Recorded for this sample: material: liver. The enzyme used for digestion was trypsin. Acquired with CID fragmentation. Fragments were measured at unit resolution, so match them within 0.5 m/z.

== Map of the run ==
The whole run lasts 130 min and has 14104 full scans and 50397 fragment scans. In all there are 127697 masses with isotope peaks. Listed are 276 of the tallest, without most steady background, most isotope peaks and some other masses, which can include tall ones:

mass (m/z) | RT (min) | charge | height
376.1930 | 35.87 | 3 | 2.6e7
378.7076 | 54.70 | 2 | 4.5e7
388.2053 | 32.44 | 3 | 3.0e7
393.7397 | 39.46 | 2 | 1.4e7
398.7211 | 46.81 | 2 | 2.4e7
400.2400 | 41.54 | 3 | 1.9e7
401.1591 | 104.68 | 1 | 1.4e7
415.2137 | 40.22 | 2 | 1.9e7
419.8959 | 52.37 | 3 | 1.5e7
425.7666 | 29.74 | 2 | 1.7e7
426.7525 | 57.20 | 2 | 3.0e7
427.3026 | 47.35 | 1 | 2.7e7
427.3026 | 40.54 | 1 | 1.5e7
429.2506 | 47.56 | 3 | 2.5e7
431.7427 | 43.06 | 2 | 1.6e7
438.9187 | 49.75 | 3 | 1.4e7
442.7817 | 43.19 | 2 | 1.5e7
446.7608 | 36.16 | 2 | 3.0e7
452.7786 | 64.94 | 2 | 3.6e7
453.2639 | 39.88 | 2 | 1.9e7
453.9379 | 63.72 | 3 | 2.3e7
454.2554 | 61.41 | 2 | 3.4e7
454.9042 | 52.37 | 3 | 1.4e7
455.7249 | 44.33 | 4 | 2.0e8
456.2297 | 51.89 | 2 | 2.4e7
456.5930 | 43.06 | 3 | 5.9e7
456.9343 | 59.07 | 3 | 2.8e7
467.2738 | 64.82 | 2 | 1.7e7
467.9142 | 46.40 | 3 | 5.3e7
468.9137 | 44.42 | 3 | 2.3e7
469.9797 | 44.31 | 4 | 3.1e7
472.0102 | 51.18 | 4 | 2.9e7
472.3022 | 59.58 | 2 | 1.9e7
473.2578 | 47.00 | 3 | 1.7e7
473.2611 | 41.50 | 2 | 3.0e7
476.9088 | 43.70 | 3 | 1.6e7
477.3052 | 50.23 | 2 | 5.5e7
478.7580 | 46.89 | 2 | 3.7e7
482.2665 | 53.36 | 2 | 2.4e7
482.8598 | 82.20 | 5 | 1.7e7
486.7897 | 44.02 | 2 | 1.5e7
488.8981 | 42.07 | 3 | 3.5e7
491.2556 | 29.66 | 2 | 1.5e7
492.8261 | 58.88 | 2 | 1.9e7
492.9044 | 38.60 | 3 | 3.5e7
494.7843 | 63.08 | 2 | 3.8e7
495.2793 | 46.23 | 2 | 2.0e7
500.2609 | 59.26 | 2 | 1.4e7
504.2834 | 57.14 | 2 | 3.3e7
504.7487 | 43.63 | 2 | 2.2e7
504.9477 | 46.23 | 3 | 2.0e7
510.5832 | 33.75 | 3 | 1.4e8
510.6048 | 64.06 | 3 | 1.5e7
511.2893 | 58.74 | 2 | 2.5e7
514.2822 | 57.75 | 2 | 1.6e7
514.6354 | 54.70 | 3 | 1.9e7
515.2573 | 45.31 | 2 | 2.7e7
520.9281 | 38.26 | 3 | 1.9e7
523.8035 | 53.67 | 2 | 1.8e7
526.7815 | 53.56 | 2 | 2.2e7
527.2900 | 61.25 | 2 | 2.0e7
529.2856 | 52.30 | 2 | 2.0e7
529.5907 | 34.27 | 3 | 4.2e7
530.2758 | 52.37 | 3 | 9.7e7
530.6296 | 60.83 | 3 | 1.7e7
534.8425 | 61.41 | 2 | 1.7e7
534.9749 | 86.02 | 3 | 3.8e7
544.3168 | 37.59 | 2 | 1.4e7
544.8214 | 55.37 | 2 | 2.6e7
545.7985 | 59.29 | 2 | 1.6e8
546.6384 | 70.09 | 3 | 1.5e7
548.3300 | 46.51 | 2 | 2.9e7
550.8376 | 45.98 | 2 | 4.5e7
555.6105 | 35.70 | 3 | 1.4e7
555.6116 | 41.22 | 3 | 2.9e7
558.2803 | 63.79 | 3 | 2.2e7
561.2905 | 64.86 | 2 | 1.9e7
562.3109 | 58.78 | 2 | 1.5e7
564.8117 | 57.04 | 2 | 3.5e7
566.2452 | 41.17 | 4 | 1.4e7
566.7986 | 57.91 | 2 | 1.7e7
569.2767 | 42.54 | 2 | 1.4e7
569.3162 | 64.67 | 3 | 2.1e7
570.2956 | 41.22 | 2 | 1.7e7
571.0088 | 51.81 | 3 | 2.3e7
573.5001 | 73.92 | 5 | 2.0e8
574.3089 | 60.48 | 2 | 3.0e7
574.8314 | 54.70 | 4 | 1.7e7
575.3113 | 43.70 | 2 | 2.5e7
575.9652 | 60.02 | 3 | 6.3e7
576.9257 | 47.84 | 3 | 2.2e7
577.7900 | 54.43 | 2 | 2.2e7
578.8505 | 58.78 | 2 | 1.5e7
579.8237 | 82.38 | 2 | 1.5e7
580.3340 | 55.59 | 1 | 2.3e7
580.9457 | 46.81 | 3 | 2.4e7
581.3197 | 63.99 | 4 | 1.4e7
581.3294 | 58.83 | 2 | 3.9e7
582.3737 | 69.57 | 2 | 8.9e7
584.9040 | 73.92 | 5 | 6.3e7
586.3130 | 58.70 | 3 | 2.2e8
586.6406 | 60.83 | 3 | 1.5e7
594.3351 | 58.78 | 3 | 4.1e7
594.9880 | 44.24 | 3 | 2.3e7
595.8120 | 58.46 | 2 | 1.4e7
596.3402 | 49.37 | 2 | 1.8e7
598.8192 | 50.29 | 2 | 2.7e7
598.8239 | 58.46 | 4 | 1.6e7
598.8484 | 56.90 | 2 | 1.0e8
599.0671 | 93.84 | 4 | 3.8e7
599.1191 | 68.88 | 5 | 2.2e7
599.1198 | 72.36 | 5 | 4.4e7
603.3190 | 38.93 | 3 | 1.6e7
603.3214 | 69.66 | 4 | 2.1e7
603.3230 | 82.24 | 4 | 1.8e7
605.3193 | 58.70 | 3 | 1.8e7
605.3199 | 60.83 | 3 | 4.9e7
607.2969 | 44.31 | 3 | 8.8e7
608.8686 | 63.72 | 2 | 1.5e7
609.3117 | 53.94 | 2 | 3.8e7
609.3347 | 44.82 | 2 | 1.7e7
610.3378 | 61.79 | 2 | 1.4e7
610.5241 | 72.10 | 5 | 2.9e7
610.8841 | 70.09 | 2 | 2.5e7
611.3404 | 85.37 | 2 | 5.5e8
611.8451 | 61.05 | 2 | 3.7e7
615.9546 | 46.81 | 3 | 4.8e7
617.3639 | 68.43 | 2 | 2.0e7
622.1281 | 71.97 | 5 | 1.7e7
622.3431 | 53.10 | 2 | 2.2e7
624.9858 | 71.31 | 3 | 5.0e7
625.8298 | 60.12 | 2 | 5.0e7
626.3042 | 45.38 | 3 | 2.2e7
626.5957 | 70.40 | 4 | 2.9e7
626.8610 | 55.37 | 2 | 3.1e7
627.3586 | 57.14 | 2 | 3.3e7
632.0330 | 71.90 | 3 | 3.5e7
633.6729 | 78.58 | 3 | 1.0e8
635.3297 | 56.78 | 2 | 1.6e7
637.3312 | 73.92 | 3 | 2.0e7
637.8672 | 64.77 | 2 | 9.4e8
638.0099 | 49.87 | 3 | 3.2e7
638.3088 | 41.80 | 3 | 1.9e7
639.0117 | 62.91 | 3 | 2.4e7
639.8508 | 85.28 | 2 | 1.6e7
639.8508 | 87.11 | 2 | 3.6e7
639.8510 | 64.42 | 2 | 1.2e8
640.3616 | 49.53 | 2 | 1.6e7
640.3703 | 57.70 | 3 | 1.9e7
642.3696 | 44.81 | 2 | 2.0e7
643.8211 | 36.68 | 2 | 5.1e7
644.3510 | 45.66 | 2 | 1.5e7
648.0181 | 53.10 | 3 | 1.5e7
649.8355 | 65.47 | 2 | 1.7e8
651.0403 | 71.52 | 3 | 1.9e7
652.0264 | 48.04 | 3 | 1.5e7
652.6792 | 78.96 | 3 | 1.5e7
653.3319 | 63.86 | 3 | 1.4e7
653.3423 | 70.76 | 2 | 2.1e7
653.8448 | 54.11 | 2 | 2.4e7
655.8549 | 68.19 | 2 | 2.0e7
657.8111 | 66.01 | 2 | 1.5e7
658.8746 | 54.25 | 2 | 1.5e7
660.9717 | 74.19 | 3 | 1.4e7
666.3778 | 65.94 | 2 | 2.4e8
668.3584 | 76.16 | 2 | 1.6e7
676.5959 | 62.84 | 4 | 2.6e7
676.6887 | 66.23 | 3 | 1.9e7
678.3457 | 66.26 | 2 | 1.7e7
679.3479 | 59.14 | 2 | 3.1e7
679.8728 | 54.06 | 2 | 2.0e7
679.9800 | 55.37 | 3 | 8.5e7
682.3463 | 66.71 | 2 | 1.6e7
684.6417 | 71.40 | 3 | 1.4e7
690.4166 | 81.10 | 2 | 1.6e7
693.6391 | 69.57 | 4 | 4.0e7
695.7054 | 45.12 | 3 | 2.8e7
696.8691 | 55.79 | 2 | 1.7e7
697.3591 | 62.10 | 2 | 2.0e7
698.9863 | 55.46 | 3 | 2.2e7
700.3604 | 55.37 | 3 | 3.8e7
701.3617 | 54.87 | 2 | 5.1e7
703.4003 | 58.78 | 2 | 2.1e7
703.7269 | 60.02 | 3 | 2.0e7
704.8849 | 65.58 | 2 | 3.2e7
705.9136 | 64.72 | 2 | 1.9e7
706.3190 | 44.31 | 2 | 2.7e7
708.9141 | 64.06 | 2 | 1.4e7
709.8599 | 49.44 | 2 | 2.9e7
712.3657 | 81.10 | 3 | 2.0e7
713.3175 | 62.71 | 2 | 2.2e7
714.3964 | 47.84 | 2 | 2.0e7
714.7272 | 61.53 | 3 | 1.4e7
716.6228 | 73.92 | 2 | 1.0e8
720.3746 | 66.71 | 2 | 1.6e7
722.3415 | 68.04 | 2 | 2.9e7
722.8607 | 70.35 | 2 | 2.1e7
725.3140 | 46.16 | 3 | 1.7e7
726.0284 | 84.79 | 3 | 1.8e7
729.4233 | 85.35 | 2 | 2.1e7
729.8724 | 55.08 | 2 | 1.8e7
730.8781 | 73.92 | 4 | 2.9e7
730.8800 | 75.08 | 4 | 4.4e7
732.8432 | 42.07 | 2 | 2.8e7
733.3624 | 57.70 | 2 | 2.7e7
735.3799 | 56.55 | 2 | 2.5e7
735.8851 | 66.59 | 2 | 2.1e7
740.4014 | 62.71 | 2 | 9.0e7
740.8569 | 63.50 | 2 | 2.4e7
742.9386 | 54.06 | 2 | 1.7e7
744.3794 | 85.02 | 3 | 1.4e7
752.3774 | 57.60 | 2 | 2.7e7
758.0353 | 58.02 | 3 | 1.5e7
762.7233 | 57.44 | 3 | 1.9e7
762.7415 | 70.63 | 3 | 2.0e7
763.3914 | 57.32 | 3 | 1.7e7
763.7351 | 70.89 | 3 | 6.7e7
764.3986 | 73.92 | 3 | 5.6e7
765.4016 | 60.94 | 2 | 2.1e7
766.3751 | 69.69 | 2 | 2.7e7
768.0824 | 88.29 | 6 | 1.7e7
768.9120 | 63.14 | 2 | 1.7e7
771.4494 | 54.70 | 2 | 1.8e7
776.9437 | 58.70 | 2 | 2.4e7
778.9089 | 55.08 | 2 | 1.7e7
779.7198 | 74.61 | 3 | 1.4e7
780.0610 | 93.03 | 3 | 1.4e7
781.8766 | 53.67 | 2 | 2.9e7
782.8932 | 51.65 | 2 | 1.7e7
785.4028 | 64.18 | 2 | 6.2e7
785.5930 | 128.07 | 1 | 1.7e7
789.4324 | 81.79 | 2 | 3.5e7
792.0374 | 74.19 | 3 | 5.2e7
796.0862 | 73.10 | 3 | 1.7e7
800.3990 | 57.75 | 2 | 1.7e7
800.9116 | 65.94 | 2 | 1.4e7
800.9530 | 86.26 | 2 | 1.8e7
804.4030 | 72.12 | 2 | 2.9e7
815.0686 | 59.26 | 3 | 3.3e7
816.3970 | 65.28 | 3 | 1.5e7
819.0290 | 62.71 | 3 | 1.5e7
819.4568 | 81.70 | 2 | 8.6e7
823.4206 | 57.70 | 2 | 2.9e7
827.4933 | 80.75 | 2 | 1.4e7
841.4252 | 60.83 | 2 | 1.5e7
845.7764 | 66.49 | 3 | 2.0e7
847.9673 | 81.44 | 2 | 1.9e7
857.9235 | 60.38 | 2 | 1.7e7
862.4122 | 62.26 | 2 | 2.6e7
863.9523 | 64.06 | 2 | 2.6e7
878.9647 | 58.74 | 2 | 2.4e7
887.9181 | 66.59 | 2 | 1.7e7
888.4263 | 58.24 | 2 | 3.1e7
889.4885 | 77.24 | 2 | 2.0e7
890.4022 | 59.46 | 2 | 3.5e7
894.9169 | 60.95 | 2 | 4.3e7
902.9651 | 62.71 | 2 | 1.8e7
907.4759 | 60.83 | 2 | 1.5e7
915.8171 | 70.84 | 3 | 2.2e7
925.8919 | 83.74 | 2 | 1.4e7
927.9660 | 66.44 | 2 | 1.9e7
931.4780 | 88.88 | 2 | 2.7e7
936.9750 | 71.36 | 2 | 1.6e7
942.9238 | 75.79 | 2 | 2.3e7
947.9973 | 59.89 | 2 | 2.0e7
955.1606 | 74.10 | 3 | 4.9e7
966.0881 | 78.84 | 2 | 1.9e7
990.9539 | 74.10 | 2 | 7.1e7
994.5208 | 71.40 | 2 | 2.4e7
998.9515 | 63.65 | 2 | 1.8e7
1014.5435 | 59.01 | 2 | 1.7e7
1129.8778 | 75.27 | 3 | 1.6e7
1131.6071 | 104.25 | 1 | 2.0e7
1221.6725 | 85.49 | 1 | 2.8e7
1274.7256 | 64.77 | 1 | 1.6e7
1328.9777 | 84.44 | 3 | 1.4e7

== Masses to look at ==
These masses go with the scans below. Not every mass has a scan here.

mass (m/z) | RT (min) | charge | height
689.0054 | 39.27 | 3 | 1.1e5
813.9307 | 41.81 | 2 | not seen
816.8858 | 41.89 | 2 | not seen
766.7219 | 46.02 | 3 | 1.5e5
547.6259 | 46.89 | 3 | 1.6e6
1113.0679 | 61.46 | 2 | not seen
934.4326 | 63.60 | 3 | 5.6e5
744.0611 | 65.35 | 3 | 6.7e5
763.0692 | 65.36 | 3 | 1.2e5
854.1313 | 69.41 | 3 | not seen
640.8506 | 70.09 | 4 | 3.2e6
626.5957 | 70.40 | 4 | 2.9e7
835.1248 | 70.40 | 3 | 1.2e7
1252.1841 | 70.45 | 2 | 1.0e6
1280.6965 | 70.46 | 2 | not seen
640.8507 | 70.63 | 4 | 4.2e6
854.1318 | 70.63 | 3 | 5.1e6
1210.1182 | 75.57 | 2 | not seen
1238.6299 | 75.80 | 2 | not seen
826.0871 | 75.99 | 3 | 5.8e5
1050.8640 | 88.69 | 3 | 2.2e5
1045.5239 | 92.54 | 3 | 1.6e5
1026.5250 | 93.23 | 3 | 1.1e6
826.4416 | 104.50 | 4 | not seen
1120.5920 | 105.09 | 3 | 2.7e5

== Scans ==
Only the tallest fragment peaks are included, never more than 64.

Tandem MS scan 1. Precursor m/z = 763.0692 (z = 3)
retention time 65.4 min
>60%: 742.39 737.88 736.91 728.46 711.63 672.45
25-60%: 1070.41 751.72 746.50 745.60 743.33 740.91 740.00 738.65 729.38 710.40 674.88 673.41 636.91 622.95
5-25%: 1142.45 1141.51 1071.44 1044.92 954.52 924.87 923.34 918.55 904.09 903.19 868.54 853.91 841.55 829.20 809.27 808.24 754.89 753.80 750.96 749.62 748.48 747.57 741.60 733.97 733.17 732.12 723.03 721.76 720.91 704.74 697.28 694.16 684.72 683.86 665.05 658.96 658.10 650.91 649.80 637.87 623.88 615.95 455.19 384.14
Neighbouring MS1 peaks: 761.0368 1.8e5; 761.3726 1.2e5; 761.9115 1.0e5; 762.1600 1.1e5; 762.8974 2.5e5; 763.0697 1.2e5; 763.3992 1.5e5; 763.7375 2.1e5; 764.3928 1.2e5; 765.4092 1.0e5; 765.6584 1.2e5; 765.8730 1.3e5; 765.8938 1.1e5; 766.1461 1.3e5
Candidate: [+57.0215]-AAPLSRDPTEVTAIGAVEASFK
Estimated probability: 30%
Runners-up: AAPLSRDPTE[+57.0215]VTAIGAVEASFK, 10%
Ion assignments (top candidate):
y(8)	808.24
y(20)++	1044.92
b(13)++	683.86
b(17)++	853.91
b(18)++ +E	918.55
b(13)-H2O++	674.88

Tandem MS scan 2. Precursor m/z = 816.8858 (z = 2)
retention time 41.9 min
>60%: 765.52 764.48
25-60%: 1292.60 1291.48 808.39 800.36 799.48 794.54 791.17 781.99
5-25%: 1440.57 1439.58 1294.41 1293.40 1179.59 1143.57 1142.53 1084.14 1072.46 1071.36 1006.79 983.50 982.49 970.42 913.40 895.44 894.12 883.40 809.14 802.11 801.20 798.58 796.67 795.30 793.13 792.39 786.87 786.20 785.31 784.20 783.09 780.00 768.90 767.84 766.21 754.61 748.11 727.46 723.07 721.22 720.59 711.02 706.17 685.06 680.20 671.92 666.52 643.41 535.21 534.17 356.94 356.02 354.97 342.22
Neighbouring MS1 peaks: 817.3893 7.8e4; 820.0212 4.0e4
Candidate: [+57.0215]-HFGYTSYSVSNSVK
Estimated probability: 20%
Runners-up: H[+57.0215]FGYTSYSVSNSVK, 10%
Ion assignments (top candidate):
y(7)	720.59
y(8) +Y	883.40
y(9) +S	970.42
y(12) +GYT	1291.48
b(2) +[+57.0215]-HF	342.22
b(7)	913.40
b(7)-H2O	895.44
b(8)-H2O	982.49
y(5) or a(4)	534.17
b(8)-H2O 13C	983.50
y(12) 13C	1292.60

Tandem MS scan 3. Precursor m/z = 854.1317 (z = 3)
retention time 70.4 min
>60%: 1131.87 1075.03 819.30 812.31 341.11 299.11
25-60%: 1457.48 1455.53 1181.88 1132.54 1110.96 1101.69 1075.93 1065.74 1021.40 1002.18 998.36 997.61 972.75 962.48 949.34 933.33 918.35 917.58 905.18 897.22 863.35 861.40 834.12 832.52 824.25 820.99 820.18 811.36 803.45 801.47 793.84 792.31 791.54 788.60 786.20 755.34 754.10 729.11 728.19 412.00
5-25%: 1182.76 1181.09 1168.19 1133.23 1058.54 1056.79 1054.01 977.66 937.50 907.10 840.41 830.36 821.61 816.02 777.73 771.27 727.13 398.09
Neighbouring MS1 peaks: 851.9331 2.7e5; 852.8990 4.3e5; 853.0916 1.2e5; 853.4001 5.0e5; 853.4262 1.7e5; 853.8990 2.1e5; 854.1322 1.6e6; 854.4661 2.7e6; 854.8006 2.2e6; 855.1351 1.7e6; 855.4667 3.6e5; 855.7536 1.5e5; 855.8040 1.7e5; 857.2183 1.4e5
Candidate: [+57.0215]-AAVLWELHKPFTIEDIEVAPPK
Estimated probability: 70%
Runners-up: none found
Ion assignments:
y(3) +PPK	341.11
y(9)	997.61
y(14)++	792.31
y(15)++ +H	861.40
y(16)++ +L	917.58
y(19)++ +LWE	1131.87
y(20)++ +V	1181.09
b(3) +[+57.0215]-AAV	299.11
b(7)	840.41
b(8) +H	977.66
y(18)++ or b(18)++	1075.03

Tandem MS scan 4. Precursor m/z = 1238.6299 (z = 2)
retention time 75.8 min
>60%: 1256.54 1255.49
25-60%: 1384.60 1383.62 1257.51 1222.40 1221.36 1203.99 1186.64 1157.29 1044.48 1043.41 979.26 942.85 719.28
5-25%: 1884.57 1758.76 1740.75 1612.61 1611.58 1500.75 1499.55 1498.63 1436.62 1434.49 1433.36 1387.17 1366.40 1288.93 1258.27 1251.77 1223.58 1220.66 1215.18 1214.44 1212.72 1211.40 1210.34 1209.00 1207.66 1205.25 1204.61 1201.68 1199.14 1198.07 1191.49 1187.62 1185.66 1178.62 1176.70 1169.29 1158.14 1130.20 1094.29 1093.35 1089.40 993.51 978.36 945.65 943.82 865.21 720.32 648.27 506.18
Candidate: [+57.0215]-ASYISSAQLDQPDPGAVAAAAIFR
Estimated probability: 35%
Runners-up: none found
Ion assignments:
y(4)	506.18
y(6) +AA	648.27
y(7) +A	719.28
y(11)	1043.41
y(13) +PD	1255.49
y(14) +Q	1383.62
y(15) +D	1498.63
y(16) +L	1611.58
b(8)	865.21
b(9) +L	978.36
b(10) +D	1093.35
b(11) +Q	1221.36
b(13) +PD	1433.36
y(7) 13C	720.32
b(10) 13C	1094.29
b(11) 13C	1222.40
y(13) 13C	1256.54
y(14) 13C	1384.60
b(13) 13C	1434.49
y(15) 13C	1499.55

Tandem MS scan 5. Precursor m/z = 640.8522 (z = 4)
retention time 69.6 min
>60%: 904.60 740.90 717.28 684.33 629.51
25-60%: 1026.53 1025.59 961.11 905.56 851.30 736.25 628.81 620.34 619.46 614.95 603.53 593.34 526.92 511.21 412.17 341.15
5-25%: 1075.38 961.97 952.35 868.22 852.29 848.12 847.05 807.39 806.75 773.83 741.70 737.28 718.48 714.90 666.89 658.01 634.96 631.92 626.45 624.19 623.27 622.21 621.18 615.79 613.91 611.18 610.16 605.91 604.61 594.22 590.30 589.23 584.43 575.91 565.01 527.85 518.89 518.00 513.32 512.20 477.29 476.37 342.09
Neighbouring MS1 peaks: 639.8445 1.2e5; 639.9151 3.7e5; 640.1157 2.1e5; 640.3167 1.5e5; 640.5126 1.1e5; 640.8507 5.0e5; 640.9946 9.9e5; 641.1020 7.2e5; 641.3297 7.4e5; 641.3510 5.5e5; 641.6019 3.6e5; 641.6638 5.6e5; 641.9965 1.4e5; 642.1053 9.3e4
Candidate: AAVLWELHKPFTIE[+57.0215]DIEVAPPK
Estimated probability: 45%
Runners-up: AAVLWELHKPFTIED[+57.0215]IEVAPPK, 15%; AAVLWELH[+57.0215]KPFTIEDIEVAPPK, 15%; [+57.0215]-AAVLWELHKPFTIEDIEVAPPK, 5%
Ion assignments (top candidate):
y(3) +PPK	341.15
y(4) +A	412.17
y(5) +V	511.21
y(8) +DIE	868.22
y(10)++ +IE[+57.0215]	584.43
y(11)++ +T	634.96
y(20)+++	806.75
b(14)++	847.05
b(15)++ +D	904.60
b(16)++ +I	961.11
b(17)++ +E	1025.59
b(17)+++	684.33
b(18)++ +V	1075.38
b(18)+++	717.28
b(19)+++ +A	740.90
y(6)-NH3	623.27
y(18)+++ or y(7)-NH3	736.25
y(5) 13C	512.20

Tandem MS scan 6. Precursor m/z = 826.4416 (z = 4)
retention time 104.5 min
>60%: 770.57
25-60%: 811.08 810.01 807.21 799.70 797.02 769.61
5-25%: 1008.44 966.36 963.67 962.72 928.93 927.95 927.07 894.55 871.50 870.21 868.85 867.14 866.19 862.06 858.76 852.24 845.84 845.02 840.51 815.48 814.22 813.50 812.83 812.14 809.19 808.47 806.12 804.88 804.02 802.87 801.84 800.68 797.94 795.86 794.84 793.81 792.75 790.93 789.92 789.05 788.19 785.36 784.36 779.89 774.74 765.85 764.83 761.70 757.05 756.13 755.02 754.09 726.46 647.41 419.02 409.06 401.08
Candidate: KEVLPQLVDAVTSAQTPDSLEAILDFLDFK
Estimated probability: 60%
Runners-up: none found
Ion assignments:
y(6)	784.36
b(7)	808.47
b(12)++	647.41
b(14)++ +SA	726.46

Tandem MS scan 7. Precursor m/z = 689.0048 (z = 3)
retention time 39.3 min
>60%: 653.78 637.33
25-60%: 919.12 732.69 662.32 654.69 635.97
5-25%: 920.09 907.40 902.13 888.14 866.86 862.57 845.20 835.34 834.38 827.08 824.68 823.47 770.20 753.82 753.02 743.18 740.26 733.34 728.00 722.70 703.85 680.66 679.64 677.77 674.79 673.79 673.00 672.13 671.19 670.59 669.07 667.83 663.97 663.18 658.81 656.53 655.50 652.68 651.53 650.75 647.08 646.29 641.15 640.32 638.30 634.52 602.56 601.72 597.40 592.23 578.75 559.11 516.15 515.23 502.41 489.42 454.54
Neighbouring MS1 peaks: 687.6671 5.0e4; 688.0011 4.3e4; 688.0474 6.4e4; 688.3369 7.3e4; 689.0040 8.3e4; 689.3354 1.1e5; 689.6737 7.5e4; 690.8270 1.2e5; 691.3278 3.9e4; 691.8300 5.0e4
Candidate: unknown

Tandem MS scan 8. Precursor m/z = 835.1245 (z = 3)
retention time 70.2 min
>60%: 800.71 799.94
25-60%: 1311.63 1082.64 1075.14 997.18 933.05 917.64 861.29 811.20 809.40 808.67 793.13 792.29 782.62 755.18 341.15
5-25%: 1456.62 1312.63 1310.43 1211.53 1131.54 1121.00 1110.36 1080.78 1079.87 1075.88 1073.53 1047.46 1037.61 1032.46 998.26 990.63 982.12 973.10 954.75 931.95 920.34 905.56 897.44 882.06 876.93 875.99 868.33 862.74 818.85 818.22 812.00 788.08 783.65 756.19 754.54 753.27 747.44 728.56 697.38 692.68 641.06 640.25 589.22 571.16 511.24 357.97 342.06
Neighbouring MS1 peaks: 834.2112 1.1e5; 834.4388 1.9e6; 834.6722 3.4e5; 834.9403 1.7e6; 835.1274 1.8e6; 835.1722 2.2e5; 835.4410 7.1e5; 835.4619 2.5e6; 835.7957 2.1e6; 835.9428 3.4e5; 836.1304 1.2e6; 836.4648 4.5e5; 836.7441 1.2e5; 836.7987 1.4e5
Candidate: AAVLWELHKPFTIEDIEVAPPK
Estimated probability: 99%
Runners-up: none found
Ion assignments:
y(3) +PPK	341.15
y(5) +VA	511.24
y(6) +E	640.25
y(7) +I	753.27
y(8) +D	868.33
y(10) +IE	1110.36
y(11) +T	1211.53
y(13)++ +PF	728.56
y(14)++ +K	792.29
y(15)++ +H	861.29
y(16)++ +L	917.64
y(17)++ +E	982.12
y(18)++ +W	1075.14
y(19)++ +L	1131.54
b(8)	920.34
b(12)++	697.38
b(14)++ +IE	818.22
b(15)++ +D	875.99
y(17)-H2O++	973.10
b(14)-H2O++	809.40
b(18)-H2O++	1037.61
b(17)++ or y(9)	997.18

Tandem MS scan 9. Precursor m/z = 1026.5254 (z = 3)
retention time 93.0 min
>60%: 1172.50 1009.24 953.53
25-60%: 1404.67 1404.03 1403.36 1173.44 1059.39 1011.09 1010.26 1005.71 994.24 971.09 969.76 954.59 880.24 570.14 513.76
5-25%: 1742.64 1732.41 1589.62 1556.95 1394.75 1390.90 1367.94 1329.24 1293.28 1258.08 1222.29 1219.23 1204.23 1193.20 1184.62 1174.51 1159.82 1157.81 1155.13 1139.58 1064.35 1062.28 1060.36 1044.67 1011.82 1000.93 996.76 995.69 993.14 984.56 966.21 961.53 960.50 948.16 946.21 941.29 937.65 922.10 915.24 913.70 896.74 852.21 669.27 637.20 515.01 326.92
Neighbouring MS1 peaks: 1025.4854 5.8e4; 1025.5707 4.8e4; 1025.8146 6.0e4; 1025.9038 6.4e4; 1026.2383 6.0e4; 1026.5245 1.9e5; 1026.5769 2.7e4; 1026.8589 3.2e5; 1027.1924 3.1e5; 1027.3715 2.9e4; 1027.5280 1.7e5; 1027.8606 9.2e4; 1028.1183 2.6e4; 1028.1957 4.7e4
Candidate: YQALGAELNVLPFC[+57.0215]SQFIPMEVINAPR
Estimated probability: 90%
Runners-up: none found
Ion assignments:
y(5)	570.14
y(6) +V	669.27
y(9)++ +PME	513.76
y(10) +I	1139.58
y(16)++	953.53
b(9)	960.50
b(11) +VL	1172.50
b(17)++	969.76
b(24)++	1367.94
b(25)++ +A	1403.36
y(17)-H2O++	1000.93
b(5)-H2O	515.01
b(25)-H2O++	1394.75
b(10) or y(18)++	1059.39
b(11) 13C	1173.44

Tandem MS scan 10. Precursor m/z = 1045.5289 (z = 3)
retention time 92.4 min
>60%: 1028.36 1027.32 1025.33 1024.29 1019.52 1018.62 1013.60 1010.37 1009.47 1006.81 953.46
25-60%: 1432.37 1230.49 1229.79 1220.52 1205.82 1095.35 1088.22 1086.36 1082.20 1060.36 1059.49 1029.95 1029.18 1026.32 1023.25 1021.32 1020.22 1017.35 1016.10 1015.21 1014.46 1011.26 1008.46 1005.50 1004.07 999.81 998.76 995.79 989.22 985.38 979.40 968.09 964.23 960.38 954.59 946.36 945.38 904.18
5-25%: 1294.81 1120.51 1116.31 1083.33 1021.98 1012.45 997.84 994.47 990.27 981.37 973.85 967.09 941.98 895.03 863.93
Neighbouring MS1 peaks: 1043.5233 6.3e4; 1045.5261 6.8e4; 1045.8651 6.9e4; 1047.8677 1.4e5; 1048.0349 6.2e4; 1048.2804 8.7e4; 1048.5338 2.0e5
Candidate: [+57.0215]-YQALGAELNVLPFC[+57.0215]SQFIPMEVINAPR
Estimated probability: 40%
Runners-up: none found
Ion assignments:
y(16)++	953.46
y(18)++ +VL	1059.49
b(9)	1017.35
b(11) +VL	1229.79
b(17)++	998.76
b(25)++	1432.37
y(9)-H2O	1008.46

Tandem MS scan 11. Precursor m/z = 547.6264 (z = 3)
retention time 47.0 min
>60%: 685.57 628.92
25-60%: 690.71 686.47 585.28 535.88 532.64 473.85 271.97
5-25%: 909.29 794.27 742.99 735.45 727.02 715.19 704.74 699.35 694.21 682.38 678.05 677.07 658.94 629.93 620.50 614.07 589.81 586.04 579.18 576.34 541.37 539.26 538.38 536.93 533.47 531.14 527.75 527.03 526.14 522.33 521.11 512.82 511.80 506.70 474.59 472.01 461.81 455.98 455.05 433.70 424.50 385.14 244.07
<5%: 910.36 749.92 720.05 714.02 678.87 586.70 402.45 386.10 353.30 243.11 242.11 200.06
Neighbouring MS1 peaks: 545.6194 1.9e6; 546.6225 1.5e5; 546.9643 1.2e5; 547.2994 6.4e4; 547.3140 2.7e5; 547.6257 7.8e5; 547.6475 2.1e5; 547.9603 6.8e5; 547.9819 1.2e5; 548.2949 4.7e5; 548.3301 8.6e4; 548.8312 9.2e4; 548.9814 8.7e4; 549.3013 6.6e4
Candidate: [+57.0215]-VDLSPYPTISHINK
Estimated probability: 80%
Runners-up: none found
Ion assignments:
y(10)++	585.28
y(11)++ +S	628.92
y(12)++ +L	685.57
y(13)++ +D	742.99
b(3) +[+57.0215]-VDL	385.14
b(12)++	690.71
b(2) or y(7)+++	271.97
b(3) 13C	386.10

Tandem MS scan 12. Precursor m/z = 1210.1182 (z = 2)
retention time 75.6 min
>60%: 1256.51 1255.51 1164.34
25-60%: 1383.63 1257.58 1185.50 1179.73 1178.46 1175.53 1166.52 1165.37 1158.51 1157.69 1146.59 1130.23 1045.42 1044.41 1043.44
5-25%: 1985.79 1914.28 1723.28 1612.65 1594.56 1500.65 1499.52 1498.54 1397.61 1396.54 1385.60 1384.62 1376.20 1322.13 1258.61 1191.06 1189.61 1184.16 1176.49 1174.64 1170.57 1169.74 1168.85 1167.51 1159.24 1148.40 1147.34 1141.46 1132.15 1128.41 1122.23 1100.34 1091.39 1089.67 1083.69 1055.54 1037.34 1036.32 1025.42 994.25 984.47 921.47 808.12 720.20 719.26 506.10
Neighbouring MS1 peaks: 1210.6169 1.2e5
Candidate: ASYISSAQLDQPDPGAVAAAAIFR
Estimated probability: 90%
Runners-up: none found
Ion assignments:
y(4)	506.10
y(7) +AAA	719.26
y(11)	1043.44
y(12) +D	1158.51
y(13) +P	1255.51
y(14) +Q	1383.63
y(15) +D	1498.54
y(23)++	1174.64
b(8)	808.12
b(9) +L	921.47
b(10) +D	1036.32
b(11) +Q	1164.34
y(11)-H2O	1025.42
y(12)-NH3	1141.46
b(10) 13C	1037.34
y(11) 13C	1044.41
b(11) 13C	1165.37
y(13) 13C	1256.51
y(14) 13C	1384.62
y(15) 13C	1499.52

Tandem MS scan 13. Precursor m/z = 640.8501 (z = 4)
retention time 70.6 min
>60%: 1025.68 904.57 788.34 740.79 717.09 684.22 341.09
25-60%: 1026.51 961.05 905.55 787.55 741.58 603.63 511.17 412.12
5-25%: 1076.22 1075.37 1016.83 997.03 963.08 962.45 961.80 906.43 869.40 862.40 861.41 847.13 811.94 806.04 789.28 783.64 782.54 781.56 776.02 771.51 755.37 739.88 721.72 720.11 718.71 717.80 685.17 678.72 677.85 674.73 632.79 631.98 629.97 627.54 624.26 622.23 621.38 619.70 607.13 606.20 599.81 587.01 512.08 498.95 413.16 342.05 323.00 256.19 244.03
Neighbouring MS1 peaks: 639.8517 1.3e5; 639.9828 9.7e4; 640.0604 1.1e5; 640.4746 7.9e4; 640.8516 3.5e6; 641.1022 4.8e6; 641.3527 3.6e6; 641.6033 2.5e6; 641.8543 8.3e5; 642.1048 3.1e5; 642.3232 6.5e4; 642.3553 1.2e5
Candidate: AAVLWELH[+57.0215]KPFTIEDIEVAPPK
Estimated probability: 30%
Runners-up: [+57.0215]-AAVLWELHKPFTIEDIEVAPPK, 10%; AAVLWELHK[+57.0215]PFTIEDIEVAPPK, 10%; AAVLWE[+57.0215]LHKPFTIEDIEVAPPK, 5%
Ion assignments (top candidate):
y(2) +PK	244.03
y(3) +P	341.09
y(4) +A	412.12
y(5) +V	511.17
y(5)++	256.19
y(11)++	606.20
b(14)++	847.13
b(15)++ +D	904.57
b(15)+++	603.63
b(16)++ +I	961.05
b(17)++ +E	1025.68
b(17)+++	684.22
b(18)++ +V	1075.37
b(19)+++ +A	740.79
y(6)-H2O	622.23
a(7)	755.37
b(18)+++ or b(12)-H2O++	717.09
y(5) 13C	512.08

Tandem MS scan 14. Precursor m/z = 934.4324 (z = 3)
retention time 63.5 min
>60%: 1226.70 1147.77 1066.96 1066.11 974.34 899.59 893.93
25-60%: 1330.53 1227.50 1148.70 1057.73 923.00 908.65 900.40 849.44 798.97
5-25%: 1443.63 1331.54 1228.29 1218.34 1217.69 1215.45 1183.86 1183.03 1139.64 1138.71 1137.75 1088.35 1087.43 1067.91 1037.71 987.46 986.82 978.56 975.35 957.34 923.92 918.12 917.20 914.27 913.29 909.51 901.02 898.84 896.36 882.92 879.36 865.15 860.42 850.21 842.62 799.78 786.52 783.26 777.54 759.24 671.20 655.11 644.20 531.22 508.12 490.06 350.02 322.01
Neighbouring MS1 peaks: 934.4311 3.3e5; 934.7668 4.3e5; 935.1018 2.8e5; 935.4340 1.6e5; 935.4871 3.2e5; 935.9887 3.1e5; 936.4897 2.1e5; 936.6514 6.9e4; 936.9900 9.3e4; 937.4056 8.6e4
Candidate: [+57.0215]-YESAYGTQFTPC[+57.0215]QLLLDHANNSSK
Estimated probability: 35%
Runners-up: none found
Ion assignments:
y(14)++	798.97
y(15)++ +T	849.44
y(16)++ +F	923.00
y(17)++ +Q	987.46
y(18)++ +T	1037.71
y(19)++ +G	1066.11
y(20)++ +Y	1147.77
y(21)++ +A	1183.03
y(22)++ +S	1226.70
b(2) +[+57.0215]-YE	350.02
b(4) +SA	508.12
b(5) +Y	671.20
b(8) +GTQ	957.34
y(5)-H2O	531.22
y(20)-H2O++	1138.71
b(9)-NH3	1087.43
a(2)	322.01
b(9)-NH3 13C	1088.35

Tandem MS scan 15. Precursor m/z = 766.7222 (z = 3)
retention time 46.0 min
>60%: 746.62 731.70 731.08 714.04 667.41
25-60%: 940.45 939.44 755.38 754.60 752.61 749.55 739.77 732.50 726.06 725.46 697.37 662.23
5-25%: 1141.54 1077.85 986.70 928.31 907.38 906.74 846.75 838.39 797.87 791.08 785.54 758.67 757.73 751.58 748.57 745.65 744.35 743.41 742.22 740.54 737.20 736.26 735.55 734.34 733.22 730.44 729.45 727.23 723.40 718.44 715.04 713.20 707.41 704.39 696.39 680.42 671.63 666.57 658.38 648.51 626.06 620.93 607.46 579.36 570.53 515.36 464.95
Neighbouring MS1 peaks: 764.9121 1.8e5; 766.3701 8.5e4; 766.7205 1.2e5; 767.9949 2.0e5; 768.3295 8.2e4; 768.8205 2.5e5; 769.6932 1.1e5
Candidate: no peptide assigned

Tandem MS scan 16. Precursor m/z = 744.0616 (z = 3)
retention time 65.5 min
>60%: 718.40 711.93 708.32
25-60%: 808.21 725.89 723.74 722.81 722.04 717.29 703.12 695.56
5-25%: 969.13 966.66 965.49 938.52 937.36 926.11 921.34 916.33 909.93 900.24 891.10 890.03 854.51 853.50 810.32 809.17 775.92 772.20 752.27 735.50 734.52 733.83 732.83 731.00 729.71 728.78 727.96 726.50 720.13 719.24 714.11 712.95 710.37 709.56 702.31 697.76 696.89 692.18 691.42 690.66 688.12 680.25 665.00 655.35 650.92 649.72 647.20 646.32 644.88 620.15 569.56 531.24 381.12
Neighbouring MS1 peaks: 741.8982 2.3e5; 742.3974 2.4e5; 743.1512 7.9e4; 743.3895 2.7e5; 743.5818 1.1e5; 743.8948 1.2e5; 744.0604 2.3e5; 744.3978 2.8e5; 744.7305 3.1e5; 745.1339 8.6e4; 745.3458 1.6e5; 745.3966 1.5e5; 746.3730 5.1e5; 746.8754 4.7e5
Candidate: AAPLSRDPTEVTAIGAVEASFK
Estimated probability: 90%
Runners-up: none found
Ion assignments:
y(3) +SFK	381.12
y(6) +VEA	680.25
y(9) +IGA	921.34
b(11)++	569.56
b(12)++ +T	620.15
b(13)++ +A	655.35
b(16)++ +IGA	775.92
b(18)++ +VE	890.03
b(20)++ +AS	969.13
y(14)++ or b(14)++	711.93
y(8) or b(8)	808.21

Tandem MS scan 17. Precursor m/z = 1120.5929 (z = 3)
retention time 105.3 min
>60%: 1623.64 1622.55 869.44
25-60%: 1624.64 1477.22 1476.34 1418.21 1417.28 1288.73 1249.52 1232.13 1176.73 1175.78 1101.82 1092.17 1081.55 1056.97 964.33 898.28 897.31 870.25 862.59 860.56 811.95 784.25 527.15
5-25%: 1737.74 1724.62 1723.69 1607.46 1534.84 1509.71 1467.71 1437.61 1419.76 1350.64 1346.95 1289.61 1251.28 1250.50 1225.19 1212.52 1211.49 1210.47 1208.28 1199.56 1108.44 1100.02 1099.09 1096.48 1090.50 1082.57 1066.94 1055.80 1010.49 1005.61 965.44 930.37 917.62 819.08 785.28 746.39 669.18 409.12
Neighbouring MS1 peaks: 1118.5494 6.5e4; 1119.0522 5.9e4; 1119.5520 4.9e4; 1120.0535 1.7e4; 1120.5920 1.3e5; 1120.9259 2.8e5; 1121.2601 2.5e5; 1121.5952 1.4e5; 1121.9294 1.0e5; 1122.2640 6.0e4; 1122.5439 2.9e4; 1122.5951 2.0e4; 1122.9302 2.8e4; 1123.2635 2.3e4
Candidate: [+57.0215]-KEVLPQLVDAVTSAQTPDSLEAILDFLDFK
Estimated probability: 40%
Runners-up: KE[+57.0215]VLPQLVDAVTSAQTPDSLEAILDFLDFK, 10%; K[+57.0215]EVLPQLVDAVTSAQTPDSLEAILDFLDFK, 5%
Ion assignments (top candidate):
y(3) +DFK	409.12
y(5) +FL	669.18
y(6) +D	784.25
y(7) +L	897.31
y(8) +I	1010.49
y(9) +A	1081.55
y(10) +E	1210.47
y(14)	1622.55
y(14)++	811.95
y(15) +T	1723.69
y(15)++	862.59
y(18)++ +SAQ	1005.61
y(19)++ +T	1055.80
y(26)++	1417.28
b(4)	527.15
b(8)	964.33
b(11) +DAV	1249.52
b(12) +T	1350.64
b(13) +S	1437.61
b(15)++ +AQ	819.08
b(16) +T	1737.74
b(16)++	869.44
b(22)++	1175.78
b(23)++ +I	1232.13
b(24)++ +L	1288.73
b(26)++ +DF	1419.76
b(27)++ +L	1476.34
b(29)++ +DF	1607.46
y(20)-H2O++	1096.48
b(16)-H2O++	860.56
y(6) 13C	785.28
y(7) 13C	898.28
b(8) 13C	965.44
y(9) 13C	1082.57
b(11) 13C	1250.50
y(14) 13C	1623.64
y(15) 13C	1724.62

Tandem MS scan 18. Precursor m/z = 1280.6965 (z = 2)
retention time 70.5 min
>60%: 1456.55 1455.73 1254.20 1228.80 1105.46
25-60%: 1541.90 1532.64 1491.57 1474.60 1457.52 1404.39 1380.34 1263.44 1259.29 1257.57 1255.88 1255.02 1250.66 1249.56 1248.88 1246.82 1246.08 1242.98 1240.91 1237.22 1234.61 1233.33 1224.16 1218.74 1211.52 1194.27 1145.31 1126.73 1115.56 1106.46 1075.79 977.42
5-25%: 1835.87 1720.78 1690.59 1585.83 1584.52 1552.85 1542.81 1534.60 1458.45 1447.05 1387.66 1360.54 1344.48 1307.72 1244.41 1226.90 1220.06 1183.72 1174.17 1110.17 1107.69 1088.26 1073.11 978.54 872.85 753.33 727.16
Candidate: [+57.0215]-AAVLWELHKPFTIEDIEVAPPK
Estimated probability: 30%
Runners-up: none found
Ion assignments:
y(7)	753.33
y(11)	1211.52
y(13) +PF	1455.73
y(15) +HK	1720.78
b(6)	727.16
b(8) +LH	977.42
b(9) +K	1105.46
b(8) 13C	978.54
b(9) 13C	1106.46
y(13) 13C	1456.55

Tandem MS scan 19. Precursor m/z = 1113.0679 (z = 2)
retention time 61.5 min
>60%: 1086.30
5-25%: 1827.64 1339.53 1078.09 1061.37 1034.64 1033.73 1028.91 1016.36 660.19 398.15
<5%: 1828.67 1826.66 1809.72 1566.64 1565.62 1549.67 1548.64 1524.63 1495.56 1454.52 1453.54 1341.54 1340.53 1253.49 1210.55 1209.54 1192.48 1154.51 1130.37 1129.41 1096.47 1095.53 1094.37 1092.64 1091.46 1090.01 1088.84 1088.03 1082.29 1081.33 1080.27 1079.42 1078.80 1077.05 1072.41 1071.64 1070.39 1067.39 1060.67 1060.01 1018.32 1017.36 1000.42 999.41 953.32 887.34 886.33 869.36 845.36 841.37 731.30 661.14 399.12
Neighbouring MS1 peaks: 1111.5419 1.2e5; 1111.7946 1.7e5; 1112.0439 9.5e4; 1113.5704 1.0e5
Candidate: [+57.0215]-GQILTMANPIIGNGGAPDTTAR
Estimated probability: 30%
Runners-up: none found
Ion assignments:
y(6)	660.19
y(7) +A	731.30
y(9) +GG	845.36
y(11) +GN	1016.36
y(12) +I	1129.41
y(14) +PI	1339.53
y(15) +N	1453.54
b(8)	886.33
b(10) +PI	1096.47
b(11) +I	1209.54
b(16)	1565.62
b(8)-NH3	869.36
b(10)-NH3	1079.42
b(11)-NH3	1192.48
b(16)-NH3	1548.64
y(6) 13C	661.14
y(11) 13C	1017.36
b(10)-NH3 13C	1080.27
y(12) 13C	1130.37
b(11) 13C	1210.55
y(14) 13C	1340.53
y(15) 13C	1454.52
b(16)-NH3 13C	1549.67
b(16) 13C	1566.64

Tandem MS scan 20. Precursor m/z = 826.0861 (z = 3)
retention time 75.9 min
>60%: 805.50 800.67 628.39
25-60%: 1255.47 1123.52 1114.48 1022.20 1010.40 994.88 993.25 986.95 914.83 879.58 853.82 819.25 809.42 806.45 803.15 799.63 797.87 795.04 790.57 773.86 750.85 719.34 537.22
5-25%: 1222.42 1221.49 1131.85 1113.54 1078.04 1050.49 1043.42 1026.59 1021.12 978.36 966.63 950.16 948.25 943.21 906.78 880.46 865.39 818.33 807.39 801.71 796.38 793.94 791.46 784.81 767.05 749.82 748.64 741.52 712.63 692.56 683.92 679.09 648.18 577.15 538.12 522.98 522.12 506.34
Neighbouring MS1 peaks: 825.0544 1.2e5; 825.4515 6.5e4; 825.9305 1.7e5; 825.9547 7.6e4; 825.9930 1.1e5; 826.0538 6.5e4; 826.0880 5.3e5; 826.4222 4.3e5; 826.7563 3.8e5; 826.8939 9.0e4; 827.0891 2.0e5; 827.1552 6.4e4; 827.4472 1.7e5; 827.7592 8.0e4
Candidate: no peptide assigned

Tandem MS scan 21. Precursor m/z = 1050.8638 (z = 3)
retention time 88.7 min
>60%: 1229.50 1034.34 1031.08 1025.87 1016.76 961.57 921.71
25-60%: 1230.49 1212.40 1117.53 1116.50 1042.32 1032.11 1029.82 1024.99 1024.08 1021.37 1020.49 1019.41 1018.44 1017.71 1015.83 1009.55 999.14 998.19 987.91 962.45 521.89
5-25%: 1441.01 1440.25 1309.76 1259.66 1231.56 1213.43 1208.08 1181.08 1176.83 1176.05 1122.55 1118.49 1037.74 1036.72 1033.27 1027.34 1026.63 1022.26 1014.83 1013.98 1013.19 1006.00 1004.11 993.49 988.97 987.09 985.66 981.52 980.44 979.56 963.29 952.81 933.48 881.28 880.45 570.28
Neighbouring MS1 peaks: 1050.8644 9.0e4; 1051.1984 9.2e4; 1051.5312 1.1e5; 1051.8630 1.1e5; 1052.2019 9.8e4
Candidate: [+57.0215]-YQALGAELNVLPFC[+57.0215]SQFIPM[+15.9949]EVINAPR
Estimated probability: 35%
Runners-up: none found
Ion assignments:
y(5)	570.28
y(9)	1042.32
y(9)++	521.89
y(16)++	961.57
y(17)++ +L	1018.44
y(20)++ +LNV	1181.08
y(23)++ +GAE	1309.76
b(10)	1116.50
b(11) +L	1229.50
b(25)++	1440.25
b(10) 13C	1117.53
b(11) 13C	1230.49

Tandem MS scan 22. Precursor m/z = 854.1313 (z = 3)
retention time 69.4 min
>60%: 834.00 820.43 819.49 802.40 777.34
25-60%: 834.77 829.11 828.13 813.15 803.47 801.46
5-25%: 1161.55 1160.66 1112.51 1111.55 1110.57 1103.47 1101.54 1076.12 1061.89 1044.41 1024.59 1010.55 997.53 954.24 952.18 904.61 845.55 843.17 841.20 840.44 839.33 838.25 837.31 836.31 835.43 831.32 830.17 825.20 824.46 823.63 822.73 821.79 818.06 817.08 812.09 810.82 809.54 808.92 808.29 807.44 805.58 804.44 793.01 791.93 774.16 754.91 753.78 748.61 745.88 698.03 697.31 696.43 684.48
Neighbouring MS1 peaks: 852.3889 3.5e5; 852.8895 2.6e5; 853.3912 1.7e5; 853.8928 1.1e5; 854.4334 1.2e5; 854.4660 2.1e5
Candidate: [+57.0215]-AAVLWELHKPFTIEDIEVAPPK
Estimated probability: 10%
Runners-up: AAVLWE[+57.0215]LHKPFTIEDIEVAPPK, 10%; AAVLWELH[+57.0215]KPFTIEDIEVAPPK, 10%
Ion assignments (top candidate):
y(9)	997.53
b(7)	840.44
b(15)++	904.61
b(19)-H2O++	1101.54
y(10) or b(19)++	1110.57

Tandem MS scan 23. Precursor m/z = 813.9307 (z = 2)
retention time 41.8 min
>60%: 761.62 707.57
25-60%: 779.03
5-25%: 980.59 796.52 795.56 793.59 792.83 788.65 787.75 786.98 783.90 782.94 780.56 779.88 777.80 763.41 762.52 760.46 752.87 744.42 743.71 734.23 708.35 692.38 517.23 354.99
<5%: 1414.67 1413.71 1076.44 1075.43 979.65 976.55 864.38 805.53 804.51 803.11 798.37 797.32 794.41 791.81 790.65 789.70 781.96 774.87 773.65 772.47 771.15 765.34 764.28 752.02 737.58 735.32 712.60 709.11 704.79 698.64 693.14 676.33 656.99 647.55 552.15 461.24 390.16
Candidate: [+57.0215]-GVPGAIVNVSSQASQR
Estimated probability: 60%
Runners-up: none found
Ion assignments:
y(3) +SQR	390.16
y(4) +A	461.24
y(6) +SQ	676.33
y(9) +NVS	976.55
y(10) +V	1075.43
y(14)	1413.71
y(14)++	707.57
b(9)	864.38
y(10) 13C	1076.44
y(14) 13C	1414.67

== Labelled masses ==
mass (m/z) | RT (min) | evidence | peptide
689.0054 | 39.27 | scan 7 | unknown
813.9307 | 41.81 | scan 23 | [+57.0215]-GVPGAIVNVSSQASQR (uncertain)
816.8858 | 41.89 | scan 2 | [+57.0215]-HFGYTSYSVSNSVK (only a guess)
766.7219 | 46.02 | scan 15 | unknown
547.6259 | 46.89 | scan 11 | [+57.0215]-VDLSPYPTISHINK (uncertain)
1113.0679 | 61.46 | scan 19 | [+57.0215]-GQILTMANPIIGNGGAPDTTAR (only a guess)
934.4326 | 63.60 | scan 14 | [+57.0215]-YESAYGTQFTPC[+57.0215]QLLLDHANNSSK (only a guess)
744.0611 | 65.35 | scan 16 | AAPLSRDPTEVTAIGAVEASFK
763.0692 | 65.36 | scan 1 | [+57.0215]-AAPLSRDPTEVTAIGAVEASFK (only a guess)
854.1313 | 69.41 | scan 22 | [+57.0215]-AAVLWELHKPFTIEDIEVAPPK (only a guess)
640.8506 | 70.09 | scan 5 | AAVLWELHKPFTIE[+57.0215]DIEVAPPK (only a guess)
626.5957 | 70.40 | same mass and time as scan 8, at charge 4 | AAVLWELHKPFTIEDIEVAPPK
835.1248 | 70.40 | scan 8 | AAVLWELHKPFTIEDIEVAPPK
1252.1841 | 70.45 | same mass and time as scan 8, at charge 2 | AAVLWELHKPFTIEDIEVAPPK
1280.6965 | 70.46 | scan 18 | [+57.0215]-AAVLWELHKPFTIEDIEVAPPK (only a guess)
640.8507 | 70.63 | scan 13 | AAVLWELH[+57.0215]KPFTIEDIEVAPPK (only a guess)
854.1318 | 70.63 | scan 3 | [+57.0215]-AAVLWELHKPFTIEDIEVAPPK (uncertain)
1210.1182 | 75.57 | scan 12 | ASYISSAQLDQPDPGAVAAAAIFR
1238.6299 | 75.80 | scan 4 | [+57.0215]-ASYISSAQLDQPDPGAVAAAAIFR (only a guess)
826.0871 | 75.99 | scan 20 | unknown
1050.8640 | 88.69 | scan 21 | [+57.0215]-YQALGAELNVLPFC[+57.0215]SQFIPM[+15.9949]EVINAPR (only a guess)
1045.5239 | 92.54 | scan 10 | [+57.0215]-YQALGAELNVLPFC[+57.0215]SQFIPMEVINAPR (only a guess)
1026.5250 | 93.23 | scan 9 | YQALGAELNVLPFC[+57.0215]SQFIPMEVINAPR
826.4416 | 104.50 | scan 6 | KEVLPQLVDAVTSAQTPDSLEAILDFLDFK (uncertain)
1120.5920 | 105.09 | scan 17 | [+57.0215]-KEVLPQLVDAVTSAQTPDSLEAILDFLDFK (only a guess)